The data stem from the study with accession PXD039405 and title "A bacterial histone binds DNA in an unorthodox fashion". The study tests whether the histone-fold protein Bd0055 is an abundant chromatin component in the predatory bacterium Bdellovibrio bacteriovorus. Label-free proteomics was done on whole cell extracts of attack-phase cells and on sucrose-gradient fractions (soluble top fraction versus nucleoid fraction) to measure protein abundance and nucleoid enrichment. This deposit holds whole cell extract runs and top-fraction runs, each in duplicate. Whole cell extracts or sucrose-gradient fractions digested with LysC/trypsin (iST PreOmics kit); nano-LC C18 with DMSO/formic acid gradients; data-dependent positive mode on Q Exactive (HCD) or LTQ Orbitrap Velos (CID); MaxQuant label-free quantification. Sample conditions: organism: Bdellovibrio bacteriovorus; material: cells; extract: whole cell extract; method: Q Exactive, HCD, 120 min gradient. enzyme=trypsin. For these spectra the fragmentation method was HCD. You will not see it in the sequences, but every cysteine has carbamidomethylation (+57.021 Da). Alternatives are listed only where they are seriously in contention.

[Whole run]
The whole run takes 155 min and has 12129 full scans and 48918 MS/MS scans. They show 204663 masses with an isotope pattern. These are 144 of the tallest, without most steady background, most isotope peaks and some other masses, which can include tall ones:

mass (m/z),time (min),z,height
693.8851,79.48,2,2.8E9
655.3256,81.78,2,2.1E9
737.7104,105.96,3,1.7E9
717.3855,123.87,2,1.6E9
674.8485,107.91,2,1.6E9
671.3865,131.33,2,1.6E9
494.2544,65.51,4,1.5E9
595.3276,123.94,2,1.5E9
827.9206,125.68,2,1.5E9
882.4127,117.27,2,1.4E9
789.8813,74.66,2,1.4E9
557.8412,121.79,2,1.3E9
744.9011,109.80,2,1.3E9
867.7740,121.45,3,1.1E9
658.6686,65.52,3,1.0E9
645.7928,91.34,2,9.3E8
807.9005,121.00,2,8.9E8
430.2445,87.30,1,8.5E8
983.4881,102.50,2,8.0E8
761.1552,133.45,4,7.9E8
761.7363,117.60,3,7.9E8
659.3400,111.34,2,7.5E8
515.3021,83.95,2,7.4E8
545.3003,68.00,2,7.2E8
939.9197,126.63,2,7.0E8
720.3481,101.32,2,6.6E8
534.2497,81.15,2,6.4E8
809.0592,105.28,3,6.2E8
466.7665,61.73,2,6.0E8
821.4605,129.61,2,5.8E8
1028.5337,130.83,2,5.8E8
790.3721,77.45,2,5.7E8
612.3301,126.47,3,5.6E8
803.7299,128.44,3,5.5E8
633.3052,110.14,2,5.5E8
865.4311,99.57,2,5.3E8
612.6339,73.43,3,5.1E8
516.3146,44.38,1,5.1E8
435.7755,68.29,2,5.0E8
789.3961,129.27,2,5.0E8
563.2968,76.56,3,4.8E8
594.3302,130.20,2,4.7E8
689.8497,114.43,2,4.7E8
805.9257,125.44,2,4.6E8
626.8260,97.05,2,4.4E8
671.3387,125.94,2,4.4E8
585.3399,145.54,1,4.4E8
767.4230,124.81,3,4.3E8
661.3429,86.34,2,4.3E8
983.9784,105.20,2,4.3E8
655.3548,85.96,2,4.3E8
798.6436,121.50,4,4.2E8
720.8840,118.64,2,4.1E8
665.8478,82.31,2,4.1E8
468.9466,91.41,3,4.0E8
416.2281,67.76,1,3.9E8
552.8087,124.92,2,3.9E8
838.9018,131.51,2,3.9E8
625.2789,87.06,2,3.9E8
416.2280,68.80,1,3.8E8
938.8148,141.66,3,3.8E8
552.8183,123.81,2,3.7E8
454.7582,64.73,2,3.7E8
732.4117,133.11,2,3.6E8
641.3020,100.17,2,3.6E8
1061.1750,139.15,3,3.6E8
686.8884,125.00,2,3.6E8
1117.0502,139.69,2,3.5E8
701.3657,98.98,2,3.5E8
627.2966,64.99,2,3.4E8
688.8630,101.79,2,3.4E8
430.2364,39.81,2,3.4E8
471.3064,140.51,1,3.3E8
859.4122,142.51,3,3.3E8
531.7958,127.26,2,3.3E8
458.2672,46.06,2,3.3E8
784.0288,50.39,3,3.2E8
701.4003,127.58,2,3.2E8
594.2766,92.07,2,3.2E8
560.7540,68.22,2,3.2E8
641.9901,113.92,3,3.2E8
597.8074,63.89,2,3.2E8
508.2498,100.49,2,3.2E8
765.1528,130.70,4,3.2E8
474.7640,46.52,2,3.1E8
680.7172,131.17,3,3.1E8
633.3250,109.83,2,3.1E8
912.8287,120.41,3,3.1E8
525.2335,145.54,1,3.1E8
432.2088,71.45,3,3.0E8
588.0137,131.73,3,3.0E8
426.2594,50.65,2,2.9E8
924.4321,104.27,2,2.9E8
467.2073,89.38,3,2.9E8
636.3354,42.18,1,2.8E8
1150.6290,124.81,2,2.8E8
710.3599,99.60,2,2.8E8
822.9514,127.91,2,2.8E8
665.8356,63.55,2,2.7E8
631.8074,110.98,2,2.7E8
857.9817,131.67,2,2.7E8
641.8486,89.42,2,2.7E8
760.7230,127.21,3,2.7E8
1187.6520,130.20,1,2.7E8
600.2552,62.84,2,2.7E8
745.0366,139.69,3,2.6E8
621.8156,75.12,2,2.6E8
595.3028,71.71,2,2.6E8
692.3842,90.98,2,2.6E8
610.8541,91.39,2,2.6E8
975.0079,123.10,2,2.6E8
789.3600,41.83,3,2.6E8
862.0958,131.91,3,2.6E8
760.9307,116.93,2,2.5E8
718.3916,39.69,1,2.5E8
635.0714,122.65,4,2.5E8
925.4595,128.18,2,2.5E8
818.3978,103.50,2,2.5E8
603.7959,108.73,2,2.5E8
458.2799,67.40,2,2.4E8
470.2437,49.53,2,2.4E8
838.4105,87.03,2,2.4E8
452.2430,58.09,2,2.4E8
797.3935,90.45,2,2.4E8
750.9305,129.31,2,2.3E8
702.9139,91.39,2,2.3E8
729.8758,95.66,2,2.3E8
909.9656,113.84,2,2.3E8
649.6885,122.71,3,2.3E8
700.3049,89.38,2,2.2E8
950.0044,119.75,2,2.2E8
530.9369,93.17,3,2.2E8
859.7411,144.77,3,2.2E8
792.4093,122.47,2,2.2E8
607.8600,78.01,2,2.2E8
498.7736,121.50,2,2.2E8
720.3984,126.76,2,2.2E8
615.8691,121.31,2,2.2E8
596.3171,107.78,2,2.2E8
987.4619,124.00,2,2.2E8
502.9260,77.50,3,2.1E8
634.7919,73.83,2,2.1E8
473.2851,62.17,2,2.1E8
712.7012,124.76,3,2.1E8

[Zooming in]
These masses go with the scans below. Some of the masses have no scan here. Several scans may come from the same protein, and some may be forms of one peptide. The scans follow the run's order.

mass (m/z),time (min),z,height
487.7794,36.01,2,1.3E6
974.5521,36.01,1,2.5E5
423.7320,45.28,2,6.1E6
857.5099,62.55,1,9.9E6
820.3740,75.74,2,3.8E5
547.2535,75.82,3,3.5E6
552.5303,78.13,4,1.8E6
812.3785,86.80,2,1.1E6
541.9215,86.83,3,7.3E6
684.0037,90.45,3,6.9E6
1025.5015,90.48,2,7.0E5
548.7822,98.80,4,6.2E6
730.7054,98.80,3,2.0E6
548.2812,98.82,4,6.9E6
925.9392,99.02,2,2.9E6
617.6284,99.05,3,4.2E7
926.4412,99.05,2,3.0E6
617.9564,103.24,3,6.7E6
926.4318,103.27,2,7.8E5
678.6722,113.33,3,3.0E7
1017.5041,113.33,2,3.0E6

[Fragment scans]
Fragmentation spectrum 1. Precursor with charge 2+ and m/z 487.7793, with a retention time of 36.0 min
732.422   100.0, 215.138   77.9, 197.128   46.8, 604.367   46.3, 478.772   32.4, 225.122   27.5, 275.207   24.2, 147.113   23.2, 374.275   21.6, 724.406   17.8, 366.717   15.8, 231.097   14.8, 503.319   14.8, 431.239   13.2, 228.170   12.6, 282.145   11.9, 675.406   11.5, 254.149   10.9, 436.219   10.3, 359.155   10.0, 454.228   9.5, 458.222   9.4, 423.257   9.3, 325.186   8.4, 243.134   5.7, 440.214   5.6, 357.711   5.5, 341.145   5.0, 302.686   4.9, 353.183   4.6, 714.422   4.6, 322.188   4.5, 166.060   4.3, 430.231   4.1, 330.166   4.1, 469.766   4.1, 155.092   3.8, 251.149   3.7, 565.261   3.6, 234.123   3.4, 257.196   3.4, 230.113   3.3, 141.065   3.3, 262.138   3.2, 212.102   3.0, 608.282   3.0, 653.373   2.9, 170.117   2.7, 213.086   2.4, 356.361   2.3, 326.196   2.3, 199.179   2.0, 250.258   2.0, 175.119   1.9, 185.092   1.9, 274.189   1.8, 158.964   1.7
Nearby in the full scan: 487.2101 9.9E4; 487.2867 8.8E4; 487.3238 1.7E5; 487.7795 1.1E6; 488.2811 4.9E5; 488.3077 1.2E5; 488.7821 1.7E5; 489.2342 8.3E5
Peaks accounted for: y1 (147.113), y2 (275.207), y3 (374.275), y4 (503.319), y5 (604.367), y5^2 (302.686), y6 (675.406), y7 (732.422), y7^2 (366.717), y8^2 (423.257), b2 (243.134), y2-H2O (257.196), y7-H2O (714.422), y7-H2O^2 (357.711), b2-H2O (225.122), b3-H2O (282.145), b4-H2O (353.183), b5-H2O (454.228), a2 (215.138), precursor-H2O^2 (478.772), internal-GAT-H2O (212.102), internal-TE-H2O (213.086), internal-VK (228.170), internal-GAT (230.113), internal-TE (231.097), internal-TEV (330.166), internal-GATE (359.155)
Top candidate: ELGATEVKK
Confidence: very high, 99%
Protein: Iron ABC transporter (Bd1610, Q6MML7)

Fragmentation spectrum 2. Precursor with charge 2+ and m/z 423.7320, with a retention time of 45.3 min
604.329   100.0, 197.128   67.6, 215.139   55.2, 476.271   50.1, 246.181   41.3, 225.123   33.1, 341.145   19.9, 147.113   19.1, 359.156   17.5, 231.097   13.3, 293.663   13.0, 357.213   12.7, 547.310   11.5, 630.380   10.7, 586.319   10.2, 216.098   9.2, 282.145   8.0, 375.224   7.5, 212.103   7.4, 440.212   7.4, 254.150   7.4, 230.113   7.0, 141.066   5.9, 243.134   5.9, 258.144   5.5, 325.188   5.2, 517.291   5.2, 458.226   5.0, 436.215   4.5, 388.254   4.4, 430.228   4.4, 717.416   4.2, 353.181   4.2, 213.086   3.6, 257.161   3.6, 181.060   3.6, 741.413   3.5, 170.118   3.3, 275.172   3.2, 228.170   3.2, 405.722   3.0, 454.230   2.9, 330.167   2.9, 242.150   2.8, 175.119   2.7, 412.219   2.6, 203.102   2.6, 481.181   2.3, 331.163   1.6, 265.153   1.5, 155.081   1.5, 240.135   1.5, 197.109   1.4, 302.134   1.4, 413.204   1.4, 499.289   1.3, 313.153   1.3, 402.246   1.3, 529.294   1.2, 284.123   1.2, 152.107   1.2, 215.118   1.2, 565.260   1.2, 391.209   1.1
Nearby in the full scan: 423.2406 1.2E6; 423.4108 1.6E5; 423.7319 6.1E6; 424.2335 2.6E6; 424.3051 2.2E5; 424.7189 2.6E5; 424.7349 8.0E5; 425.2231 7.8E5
Compared with scan 1, the neutral mass is about 128.09 Da lighter. Shared peaks include scan 1's b2 and y1. Moved by the same mass: that scan's y3 to 246.181 (y2 here), y4 to 375.224 (y3 here), y5 to 476.271 (y4 here), y6 to 547.310 (y5 here), y7 to 604.329 (y6 here).
Peaks accounted for: y1 (147.113), y2 (246.181), y3 (375.224), y4 (476.271), y5 (547.310), y6 (604.329), y7 (717.416), b2 (243.134), y2-H2O (228.170), y3-H2O (357.213), y5-H2O (529.294), y5-H2O^2 (265.153), y6-H2O (586.319), y6-H2O^2 (293.663), b2-H2O (225.123), b3-H2O (282.145), b4-H2O (353.181), b5-H2O (454.230), a2 (215.139), internal-TE-CO (203.102), internal-GAT-H2O (212.103), internal-TE-H2O (213.086), internal-GAT (230.113), internal-TE (231.097), internal-LGA (242.150), internal-ATE-H2O (284.123), internal-ATE (302.134), internal-TEV (330.167), internal-GATE (359.156)
Top candidate: ELGATEVK
Confidence: very high, 99%
Protein: Iron ABC transporter (Bd1610, Q6MML7)

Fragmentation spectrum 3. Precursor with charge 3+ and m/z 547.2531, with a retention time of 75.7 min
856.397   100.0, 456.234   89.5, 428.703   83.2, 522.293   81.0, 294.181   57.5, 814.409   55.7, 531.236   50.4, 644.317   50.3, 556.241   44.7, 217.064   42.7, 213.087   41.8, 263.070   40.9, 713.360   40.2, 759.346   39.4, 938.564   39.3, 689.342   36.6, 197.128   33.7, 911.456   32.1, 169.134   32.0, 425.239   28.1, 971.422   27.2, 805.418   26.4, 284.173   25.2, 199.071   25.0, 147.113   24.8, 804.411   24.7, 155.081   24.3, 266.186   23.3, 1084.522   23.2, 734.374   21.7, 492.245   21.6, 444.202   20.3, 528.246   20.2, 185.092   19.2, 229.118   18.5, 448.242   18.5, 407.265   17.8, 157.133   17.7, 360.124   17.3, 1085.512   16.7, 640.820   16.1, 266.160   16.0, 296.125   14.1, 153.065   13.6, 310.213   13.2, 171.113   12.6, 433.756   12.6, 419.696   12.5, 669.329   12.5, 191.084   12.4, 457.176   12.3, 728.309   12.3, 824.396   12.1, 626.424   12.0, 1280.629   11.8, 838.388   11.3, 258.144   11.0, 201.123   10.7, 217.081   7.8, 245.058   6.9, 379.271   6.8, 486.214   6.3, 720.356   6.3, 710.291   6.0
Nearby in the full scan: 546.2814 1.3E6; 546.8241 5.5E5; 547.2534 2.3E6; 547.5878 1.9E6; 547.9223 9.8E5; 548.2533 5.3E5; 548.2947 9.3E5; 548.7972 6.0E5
Peaks accounted for: y1 (147.113), y2 (284.173), y3 (444.202), y4 (531.236), y5 (644.317), y6 (759.346), y7 (856.397), y7^2 (428.703), y8 (971.422), y8^2 (486.214), y9 (1084.522), y11 (1280.629), y11^2 (640.820), y12^2 (689.342), b2 (263.070), b3 (360.124), b4 (457.176), b5 (556.241), b6 (669.329), y2-H2O (266.160), y7-H2O (838.388), y7-H2O^2 (419.696), b2-CH4SO (199.071), b2-H2O (245.058), b3-CH4SO (296.125), b5-CH4SO (492.245), b7-CH4SO (720.356), a5 (528.246), internal-PPV (294.181), internal-PVI (310.213), internal-PPVI (407.265), internal-PVID (425.239), internal-PPVID (522.293), internal-PDLSCH (710.291)
Top candidate: M[Oxidation]DPPVIDPDLSCHK
Confidence: very high, 99%
Protein: Iron ABC transporter (Bd1610, Q6MML7)

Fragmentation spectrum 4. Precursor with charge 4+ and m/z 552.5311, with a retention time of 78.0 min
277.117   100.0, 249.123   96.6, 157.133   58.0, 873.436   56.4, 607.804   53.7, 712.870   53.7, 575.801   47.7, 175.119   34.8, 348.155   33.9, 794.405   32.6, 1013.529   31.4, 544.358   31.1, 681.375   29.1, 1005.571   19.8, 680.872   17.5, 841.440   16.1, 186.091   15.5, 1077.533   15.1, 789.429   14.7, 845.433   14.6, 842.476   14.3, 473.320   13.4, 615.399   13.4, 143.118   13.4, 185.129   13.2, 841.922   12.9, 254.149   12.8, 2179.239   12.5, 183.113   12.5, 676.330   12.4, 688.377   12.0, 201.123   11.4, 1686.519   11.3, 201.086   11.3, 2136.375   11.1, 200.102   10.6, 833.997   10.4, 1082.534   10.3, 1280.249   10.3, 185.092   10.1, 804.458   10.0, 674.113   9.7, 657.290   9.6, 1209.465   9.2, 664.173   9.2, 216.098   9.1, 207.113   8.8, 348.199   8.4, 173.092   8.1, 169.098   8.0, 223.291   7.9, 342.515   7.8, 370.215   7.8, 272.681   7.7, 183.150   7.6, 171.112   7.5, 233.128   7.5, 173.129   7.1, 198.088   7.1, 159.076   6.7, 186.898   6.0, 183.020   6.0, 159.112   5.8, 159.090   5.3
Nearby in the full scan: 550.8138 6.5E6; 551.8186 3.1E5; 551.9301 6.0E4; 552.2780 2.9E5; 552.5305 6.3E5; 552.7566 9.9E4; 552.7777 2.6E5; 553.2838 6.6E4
Peaks accounted for: y1 (175.119), y4 (473.320), y5 (544.358), y5^2 (272.681), y6 (615.399), y10 (1077.533), y11^2 (607.804), y13^2 (712.870), y14^2 (794.405), y16^2 (873.436), b2 (277.117), b3 (348.155), y11-CH4SO^2 (575.801), y13-CH4SO^2 (680.872), y16-CH4SO^2 (841.440), a2 (249.123), internal-GI-CO (143.118), internal-AI-CO (157.133), internal-SA (159.076), internal-GI (171.112), internal-EA-CO (173.092), internal-IS-CO (173.129), internal-IS-H2O (183.113), internal-AI (185.129), internal-AAG (200.102), internal-EA (201.086), internal-IS (201.123), y13-CH4SO^2 isotope (681.375)
Top candidate: FEAISAYPIHGM[Oxidation]EEAAGIKR as its M+1 isotope
Confidence: very high, 99%
Protein: Iron ABC transporter (Bd1610, Q6MML7)

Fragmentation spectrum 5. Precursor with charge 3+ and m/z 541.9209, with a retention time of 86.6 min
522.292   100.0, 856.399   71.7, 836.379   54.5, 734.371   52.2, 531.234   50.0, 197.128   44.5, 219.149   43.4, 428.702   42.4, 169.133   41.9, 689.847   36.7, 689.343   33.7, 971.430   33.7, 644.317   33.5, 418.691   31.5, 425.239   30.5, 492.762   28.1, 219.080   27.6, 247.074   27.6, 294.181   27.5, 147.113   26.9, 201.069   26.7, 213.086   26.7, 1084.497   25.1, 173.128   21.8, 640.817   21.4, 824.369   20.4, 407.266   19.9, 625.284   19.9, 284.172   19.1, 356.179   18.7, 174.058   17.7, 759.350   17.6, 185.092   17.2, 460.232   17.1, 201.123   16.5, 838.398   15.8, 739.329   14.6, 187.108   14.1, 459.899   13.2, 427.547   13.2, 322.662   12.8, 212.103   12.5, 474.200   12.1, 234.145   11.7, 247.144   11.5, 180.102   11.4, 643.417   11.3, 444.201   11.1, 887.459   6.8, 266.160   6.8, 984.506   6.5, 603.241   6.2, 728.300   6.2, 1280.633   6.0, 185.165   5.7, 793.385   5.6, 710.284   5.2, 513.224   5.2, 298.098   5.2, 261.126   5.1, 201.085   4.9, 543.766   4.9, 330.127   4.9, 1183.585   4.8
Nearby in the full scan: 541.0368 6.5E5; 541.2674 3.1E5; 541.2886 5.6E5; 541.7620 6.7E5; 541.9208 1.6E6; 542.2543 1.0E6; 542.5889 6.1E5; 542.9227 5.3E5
Against scan 3, this peptide measures about 16.00 Da lighter. Shared peaks include scan 3's y6, y7, y7^2, y8, y9, y11, y11^2 and y12^2. Moved by the same mass: scan 3's b2 to 247.074.
Peaks accounted for: y1 (147.113), y2 (284.172), y3 (444.201), y4 (531.234), y5 (644.317), y5^2 (322.662), y6 (759.350), y7 (856.399), y7^2 (428.702), y8 (971.430), y9 (1084.497), y10 (1183.585), y11 (1280.633), y11^2 (640.817), y11^3 (427.547), y12^2 (689.343), y12^3 (459.899), b2 (247.074), b13^2 (739.329), y2-H2O (266.160), y4-H2O (513.224), a2 (219.080), internal-PPV (294.181), internal-PPVI (407.266), internal-PVID (425.239), internal-PPVID (522.292), y12^3 isotope (460.232), y12^2 isotope (689.847)
Top candidate: MDPPVIDPDLSCHK
Confidence: very high, 99%
Protein: Iron ABC transporter (Bd1610, Q6MML7)

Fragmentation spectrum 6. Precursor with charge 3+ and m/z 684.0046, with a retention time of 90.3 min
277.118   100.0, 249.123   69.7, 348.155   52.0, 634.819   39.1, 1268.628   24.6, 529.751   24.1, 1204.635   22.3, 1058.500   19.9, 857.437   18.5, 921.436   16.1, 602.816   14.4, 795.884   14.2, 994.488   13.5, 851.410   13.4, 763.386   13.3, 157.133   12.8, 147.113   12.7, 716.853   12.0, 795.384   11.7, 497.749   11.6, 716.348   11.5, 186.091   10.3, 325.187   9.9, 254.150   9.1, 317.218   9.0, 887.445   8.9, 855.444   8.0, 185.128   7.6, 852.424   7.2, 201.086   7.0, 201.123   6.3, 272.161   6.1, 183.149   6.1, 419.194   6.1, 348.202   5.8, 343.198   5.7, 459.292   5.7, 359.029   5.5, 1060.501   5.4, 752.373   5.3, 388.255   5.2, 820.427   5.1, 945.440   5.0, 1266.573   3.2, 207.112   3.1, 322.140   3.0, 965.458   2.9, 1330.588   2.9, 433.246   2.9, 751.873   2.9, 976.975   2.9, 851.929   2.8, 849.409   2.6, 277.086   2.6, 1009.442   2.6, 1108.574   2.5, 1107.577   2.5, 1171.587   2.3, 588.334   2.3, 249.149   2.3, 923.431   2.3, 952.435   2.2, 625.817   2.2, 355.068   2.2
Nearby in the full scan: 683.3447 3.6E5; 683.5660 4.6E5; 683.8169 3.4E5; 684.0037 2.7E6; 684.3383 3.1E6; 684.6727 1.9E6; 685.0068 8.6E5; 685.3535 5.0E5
Peaks accounted for: y1 (147.113), y3 (317.218), y4 (388.255), y5 (459.292), y6 (588.334), y9 (921.436), y10 (1058.500), y10^2 (529.751), y11 (1171.587), y12 (1268.628), y12^2 (634.819), y13^2 (716.348), y14^2 (751.873), y15^2 (795.384), y16^2 (851.929), y17^2 (887.445), b2 (277.118), b3 (348.155), y9-CH4SO (857.437), y10-CH4SO (994.488), y10-CH4SO^2 (497.749), y11-CH4SO (1107.577), y12-CH4SO (1204.635), y12-CH4SO^2 (602.816), y12-H2O^2 (625.817), y15-CH4SO^2 (763.386), y17-CH4SO^2 (855.444), a2 (249.123), internal-AI-CO (157.133), internal-AI (185.128), internal-EA (201.086), internal-IS (201.123), internal-AIS-H2O (254.150), internal-AIS (272.161), internal-M[Oxidation]E (277.086), internal-SAY (322.140), internal-AISA (343.198), internal-PIH (348.202), internal-SAYP (419.194), y13^2 isotope (716.853), y15^2 isotope (795.884), y11-CH4SO isotope (1108.574)
Top candidate: FEAISAYPIHGM[Oxidation]EEAAGIK
Confidence: very high, 99%
Protein: Iron ABC transporter (Bd1610, Q6MML7)

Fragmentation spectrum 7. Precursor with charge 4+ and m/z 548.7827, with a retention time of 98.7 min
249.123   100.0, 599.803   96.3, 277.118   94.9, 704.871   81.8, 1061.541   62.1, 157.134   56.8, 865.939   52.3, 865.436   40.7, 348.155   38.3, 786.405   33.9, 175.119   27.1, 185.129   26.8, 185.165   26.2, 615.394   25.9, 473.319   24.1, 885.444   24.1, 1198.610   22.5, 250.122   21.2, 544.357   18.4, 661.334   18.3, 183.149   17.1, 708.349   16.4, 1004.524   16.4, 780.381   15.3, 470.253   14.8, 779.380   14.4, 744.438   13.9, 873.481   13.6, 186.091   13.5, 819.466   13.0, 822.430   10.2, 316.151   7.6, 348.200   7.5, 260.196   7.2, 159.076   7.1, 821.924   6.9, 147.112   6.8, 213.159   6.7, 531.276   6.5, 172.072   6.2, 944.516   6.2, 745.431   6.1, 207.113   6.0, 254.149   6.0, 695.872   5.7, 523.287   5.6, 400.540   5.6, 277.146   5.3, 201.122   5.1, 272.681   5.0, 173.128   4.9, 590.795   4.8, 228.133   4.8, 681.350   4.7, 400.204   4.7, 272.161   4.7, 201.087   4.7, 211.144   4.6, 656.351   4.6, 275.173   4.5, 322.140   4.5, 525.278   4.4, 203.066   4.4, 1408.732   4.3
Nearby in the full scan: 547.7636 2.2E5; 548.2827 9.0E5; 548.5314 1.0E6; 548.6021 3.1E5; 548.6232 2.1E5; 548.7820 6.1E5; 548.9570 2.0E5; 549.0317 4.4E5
Peaks accounted for: y1 (175.119), y4 (473.319), y5 (544.357), y5^2 (272.681), y6 (615.394), y7 (744.438), y8 (873.481), y9 (1004.524), y10 (1061.541), y10^2 (531.276), y11 (1198.610), y11^2 (599.803), y11^3 (400.204), y12^2 (656.351), y13 (1408.732), y13^2 (704.871), y13^3 (470.253), y14^2 (786.405), y15^2 (821.924), y16^2 (865.436), b2 (277.118), b3 (348.155), y11-H2O^2 (590.795), y13-H2O^2 (695.872), a2 (249.123), internal-AI-CO (157.134), internal-SA (159.076), internal-IS-CO (173.128), internal-PI-CO (183.149), internal-AI (185.129), internal-EA (201.087), internal-IS (201.122), internal-PI (211.144), internal-AIS-H2O (254.149), internal-AIS (272.161), internal-SAY (322.140), internal-PIH (348.200), y11^3 isotope (400.540), y15^2 isotope (822.430), y16^2 isotope (865.939)
Top candidate: FEAISAYPIHGMEEAAGIKR as its M+2 isotope
Confidence: very high, 99%
Protein: Iron ABC transporter (Bd1610, Q6MML7)

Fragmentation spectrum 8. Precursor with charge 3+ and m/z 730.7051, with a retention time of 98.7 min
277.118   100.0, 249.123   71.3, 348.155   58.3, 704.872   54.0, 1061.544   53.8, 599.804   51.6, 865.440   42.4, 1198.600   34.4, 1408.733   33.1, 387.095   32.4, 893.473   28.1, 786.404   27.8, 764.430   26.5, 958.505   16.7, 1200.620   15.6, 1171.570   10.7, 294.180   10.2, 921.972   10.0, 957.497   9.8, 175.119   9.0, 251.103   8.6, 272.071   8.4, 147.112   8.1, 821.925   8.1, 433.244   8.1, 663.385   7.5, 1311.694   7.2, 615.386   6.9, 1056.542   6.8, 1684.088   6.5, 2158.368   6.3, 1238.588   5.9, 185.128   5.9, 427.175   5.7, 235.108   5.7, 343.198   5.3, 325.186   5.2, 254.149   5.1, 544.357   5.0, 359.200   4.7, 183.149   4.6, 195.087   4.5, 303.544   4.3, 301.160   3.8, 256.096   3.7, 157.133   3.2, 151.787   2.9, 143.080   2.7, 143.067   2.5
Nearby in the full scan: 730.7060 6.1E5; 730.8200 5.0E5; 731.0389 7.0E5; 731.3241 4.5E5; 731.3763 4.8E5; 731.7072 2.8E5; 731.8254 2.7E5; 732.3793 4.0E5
Against scan 6, the neutral mass is about 140.10 Da heavier. The peaks in common include that scan's b2 and b3. Moved by the same mass, divided by the ion's charge: that scan's y9 to 1061.544 (y10 here), y10 to 1198.600 (y11 here), y10^2 to 599.804 (y11^2 here), y11 to 1311.694 (y12 here), y12 to 1408.733 (y13 here).
Peaks accounted for: y1 (175.119), y5 (544.357), y10 (1061.544), y11 (1198.600), y11^2 (599.804), y12 (1311.694), y13 (1408.733), y13^2 (704.872), y14^2 (786.404), y15^2 (821.925), y16^2 (865.440), y17^2 (921.972), y18^2 (957.497), b2 (277.118), b3 (348.155), a2 (249.123), internal-AA (143.080), internal-AI-CO (157.133), internal-AI (185.128), internal-HG (195.087), internal-AY (235.108), internal-AISA (343.198)
Top candidate: FEAISAYPIHGMEEAAGIKR
Confidence: very high, 99%
Protein: Iron ABC transporter (Bd1610, Q6MML7)
Apparently also in the isolation window: ECDYETANALFK (2+), giving y1 (147.112), y2 (294.180), y6 (663.385), y7 (764.430), y8 (893.473), y9 (1056.542), y10 (1171.570)

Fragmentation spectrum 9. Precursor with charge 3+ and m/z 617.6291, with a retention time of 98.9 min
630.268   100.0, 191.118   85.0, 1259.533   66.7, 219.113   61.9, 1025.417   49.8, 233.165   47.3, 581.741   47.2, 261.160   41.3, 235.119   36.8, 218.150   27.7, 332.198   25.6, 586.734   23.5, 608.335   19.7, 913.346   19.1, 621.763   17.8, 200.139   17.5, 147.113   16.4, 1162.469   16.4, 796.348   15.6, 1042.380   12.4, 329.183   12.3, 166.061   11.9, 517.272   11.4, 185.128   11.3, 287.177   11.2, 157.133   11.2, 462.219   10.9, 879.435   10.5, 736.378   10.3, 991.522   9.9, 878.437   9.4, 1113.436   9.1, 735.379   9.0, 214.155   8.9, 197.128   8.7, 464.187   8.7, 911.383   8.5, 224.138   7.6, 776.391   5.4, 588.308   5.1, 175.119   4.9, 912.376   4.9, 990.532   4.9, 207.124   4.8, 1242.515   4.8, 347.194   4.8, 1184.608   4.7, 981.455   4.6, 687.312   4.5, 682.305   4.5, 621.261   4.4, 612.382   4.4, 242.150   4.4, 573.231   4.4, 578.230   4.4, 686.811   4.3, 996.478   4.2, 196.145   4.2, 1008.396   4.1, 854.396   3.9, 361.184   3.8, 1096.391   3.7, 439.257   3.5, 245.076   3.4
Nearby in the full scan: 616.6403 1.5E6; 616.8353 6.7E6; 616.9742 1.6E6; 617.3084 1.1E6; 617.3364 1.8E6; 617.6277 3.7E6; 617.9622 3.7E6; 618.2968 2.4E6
Peaks accounted for: y1 (147.113), y2 (218.150), y3 (347.194), y4 (462.219), y6 (682.305), y7 (796.348), y9 (1025.417), y10 (1162.469), y10^2 (581.741), y11 (1259.533), y11^2 (630.268), y12^2 (686.811), b2 (219.113), b3 (332.198), y2-H2O (200.139), y3-H2O (329.183), y9-NH3 (1008.396), y10-NH3^2 (573.231), y11-H2O^2 (621.261), a2 (191.118), internal-AI-CO (157.133), internal-AI (185.128), internal-PH-CO (207.124), internal-IF-CO (233.165), internal-PH (235.119), internal-DE (245.076), internal-IF (261.160), internal-PHND (464.187), internal-PHNDN (578.230), y12^2 isotope (687.312)
Top candidate: FAIFIPHNDNGYDEAK
Confidence: very high, 99%
Protein: Iron ABC transporter (Bd1610, Q6MML7)

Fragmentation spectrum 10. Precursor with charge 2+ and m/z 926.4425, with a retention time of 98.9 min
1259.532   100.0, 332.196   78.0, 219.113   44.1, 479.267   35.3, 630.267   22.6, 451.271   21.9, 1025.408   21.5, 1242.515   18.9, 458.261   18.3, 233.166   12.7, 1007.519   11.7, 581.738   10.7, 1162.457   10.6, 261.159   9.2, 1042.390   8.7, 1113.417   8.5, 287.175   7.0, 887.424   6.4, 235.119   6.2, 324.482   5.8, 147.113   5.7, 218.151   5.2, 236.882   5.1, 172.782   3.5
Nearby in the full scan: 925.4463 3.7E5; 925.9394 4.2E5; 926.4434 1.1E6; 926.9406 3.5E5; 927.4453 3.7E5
Peaks accounted for: y1 (147.113), y2 (218.151), y9 (1025.408), y10 (1162.457), y10^2 (581.738), y11 (1259.532), y11^2 (630.267), b2 (219.113), b3 (332.196), b4 (479.267), y11-NH3 (1242.515), a4 (451.271), internal-IF-CO (233.166), internal-PH (235.119), internal-IF (261.159)
Top candidate: FAIFIPHNDNGYDEAK as its M+1 isotope
Confidence: very high, 99%
Protein: Iron ABC transporter (Bd1610, Q6MML7)

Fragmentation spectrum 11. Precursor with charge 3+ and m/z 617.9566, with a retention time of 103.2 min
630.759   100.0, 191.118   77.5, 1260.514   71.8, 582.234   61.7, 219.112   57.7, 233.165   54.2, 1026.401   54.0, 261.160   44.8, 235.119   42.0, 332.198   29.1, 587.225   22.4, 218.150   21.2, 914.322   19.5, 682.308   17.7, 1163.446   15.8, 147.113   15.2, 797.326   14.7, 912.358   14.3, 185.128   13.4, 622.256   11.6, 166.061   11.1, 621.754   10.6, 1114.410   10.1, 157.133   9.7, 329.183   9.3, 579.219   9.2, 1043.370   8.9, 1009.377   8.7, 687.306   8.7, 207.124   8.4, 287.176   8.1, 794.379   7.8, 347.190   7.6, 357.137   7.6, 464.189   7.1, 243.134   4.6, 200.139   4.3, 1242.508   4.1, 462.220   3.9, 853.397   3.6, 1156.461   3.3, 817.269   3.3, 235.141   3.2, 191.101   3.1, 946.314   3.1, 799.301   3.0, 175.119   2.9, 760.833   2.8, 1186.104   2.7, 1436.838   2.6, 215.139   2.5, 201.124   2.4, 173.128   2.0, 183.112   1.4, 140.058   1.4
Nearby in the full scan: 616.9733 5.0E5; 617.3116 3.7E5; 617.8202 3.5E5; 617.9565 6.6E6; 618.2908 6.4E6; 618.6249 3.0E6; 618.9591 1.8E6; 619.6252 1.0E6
Compared with scan 9, the neutral mass is about 0.98 Da heavier. Recurring here: that scan's b2, b3, y1, y2, y3, y4 and y6. Shifted by that mass, divided by the ion's charge: that scan's y7 to 797.326, y9 to 1026.401, y10 to 1163.446, y10^2 to 582.234, y11 to 1260.514.
Peaks accounted for: y1 (147.113), y2 (218.150), y3 (347.190), y4 (462.220), y6 (682.308), y7 (797.326), y8 (912.358), y9 (1026.401), y10 (1163.446), y10^2 (582.234), y11 (1260.514), y11^2 (630.759), y12^2 (687.306), y13^2 (760.833), b2 (219.112), b3 (332.198), y2-H2O (200.139), y2-NH3 (201.124), y3-H2O (329.183), y9-NH3 (1009.377), y11-H2O (1242.508), y11-H2O^2 (621.754), a2 (191.118), internal-AI-CO (157.133), internal-AI (185.128), internal-PH-CO (207.124), internal-IF-CO (233.165), internal-PH (235.119), internal-IF (261.160), internal-PHND (464.189), internal-PHNDN[Deamidated] (579.219), y11-H2O^2 isotope (622.256)
Top candidate: FAIFIPHNDN[Deamidated]GYDEAK
Confidence: very high, 99%
Protein: Iron ABC transporter (Bd1610, Q6MML7)

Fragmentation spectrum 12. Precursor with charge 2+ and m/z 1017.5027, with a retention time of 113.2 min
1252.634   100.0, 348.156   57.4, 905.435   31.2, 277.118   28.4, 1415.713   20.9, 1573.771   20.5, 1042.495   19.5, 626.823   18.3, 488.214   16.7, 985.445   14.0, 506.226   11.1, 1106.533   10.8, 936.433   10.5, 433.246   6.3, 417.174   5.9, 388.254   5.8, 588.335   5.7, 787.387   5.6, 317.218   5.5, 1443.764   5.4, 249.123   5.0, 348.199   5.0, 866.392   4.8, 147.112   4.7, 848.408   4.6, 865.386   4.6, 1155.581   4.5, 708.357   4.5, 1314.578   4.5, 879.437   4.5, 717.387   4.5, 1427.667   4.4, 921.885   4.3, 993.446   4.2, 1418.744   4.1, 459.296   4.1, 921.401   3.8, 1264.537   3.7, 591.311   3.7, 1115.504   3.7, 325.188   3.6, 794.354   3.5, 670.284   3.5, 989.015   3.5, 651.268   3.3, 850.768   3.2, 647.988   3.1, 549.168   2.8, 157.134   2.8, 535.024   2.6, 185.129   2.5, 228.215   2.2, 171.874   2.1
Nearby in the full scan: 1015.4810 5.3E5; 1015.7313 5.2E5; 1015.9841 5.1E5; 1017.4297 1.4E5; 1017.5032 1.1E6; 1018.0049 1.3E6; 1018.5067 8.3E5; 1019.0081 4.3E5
Compared with scan 6, the neutral mass is about 16.00 Da lighter. The peaks in common include scan 6's b2, b3, y1, y3, y4, y5 and y6. Shifted by that mass, divided by the ion's charge: scan 6's y9 to 905.435, y10 to 1042.495, y11 to 1155.581, y12 to 1252.634, y12^2 to 626.823.
Peaks accounted for: y1 (147.112), y3 (317.218), y4 (388.254), y5 (459.296), y6 (588.335), y7 (717.387), y8 (848.408), y9 (905.435), y10 (1042.495), y11 (1155.581), y12 (1252.634), y12^2 (626.823), y13 (1415.713), y13^2 (708.357), y15 (1573.771), y15^2 (787.387), b2 (277.118), b3 (348.156), b8 (879.437), a2 (249.123), internal-AI-CO (157.134), internal-AI (185.129)
Top candidate: FEAISAYPIHGMEEAAGIK
Confidence: very high, 99%
Protein: Iron ABC transporter (Bd1610, Q6MML7)

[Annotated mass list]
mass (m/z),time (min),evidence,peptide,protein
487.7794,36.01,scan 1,ELGATEVKK,Iron ABC transporter (Q6MML7)
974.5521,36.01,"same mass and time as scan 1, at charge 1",ELGATEVKK,Iron ABC transporter (Q6MML7)
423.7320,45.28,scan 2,ELGATEVK,Iron ABC transporter (Q6MML7)
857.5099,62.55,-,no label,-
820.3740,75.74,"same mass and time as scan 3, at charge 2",M[Oxidation]DPPVIDPDLSCHK,Iron ABC transporter (Q6MML7)
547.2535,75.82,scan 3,M[Oxidation]DPPVIDPDLSCHK,Iron ABC transporter (Q6MML7)
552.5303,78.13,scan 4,FEAISAYPIHGM[Oxidation]EEAAGIKR as its M+1 isotope,Iron ABC transporter (Q6MML7)
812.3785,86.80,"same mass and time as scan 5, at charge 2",MDPPVIDPDLSCHK,Iron ABC transporter (Q6MML7)
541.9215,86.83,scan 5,MDPPVIDPDLSCHK,Iron ABC transporter (Q6MML7)
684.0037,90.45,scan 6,FEAISAYPIHGM[Oxidation]EEAAGIK,Iron ABC transporter (Q6MML7)
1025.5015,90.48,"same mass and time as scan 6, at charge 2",FEAISAYPIHGM[Oxidation]EEAAGIK,Iron ABC transporter (Q6MML7)
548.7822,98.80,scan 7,FEAISAYPIHGMEEAAGIKR as its M+2 isotope,Iron ABC transporter (Q6MML7)
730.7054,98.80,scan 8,FEAISAYPIHGMEEAAGIKR,Iron ABC transporter (Q6MML7)
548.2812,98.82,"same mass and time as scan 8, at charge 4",FEAISAYPIHGMEEAAGIKR,Iron ABC transporter (Q6MML7)
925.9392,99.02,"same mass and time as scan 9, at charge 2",FAIFIPHNDNGYDEAK,Iron ABC transporter (Q6MML7)
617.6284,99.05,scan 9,FAIFIPHNDNGYDEAK,Iron ABC transporter (Q6MML7)
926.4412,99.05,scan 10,FAIFIPHNDNGYDEAK as its M+1 isotope,Iron ABC transporter (Q6MML7)
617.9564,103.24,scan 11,FAIFIPHNDN[Deamidated]GYDEAK,Iron ABC transporter (Q6MML7)
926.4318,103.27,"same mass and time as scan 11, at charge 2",FAIFIPHNDN[Deamidated]GYDEAK,Iron ABC transporter (Q6MML7)
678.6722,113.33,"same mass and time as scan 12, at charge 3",FEAISAYPIHGMEEAAGIK,Iron ABC transporter (Q6MML7)
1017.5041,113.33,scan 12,FEAISAYPIHGMEEAAGIK,Iron ABC transporter (Q6MML7)

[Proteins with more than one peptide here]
- Scans 1, 2, 3, 4, 5, 6, 7, 8, 9, 10, 11 and 12: 6 peptides of Iron ABC transporter (Bd1610, Q6MML7). These scans cover residues 34-53, 127-156 and 163-171 of its 174 residues.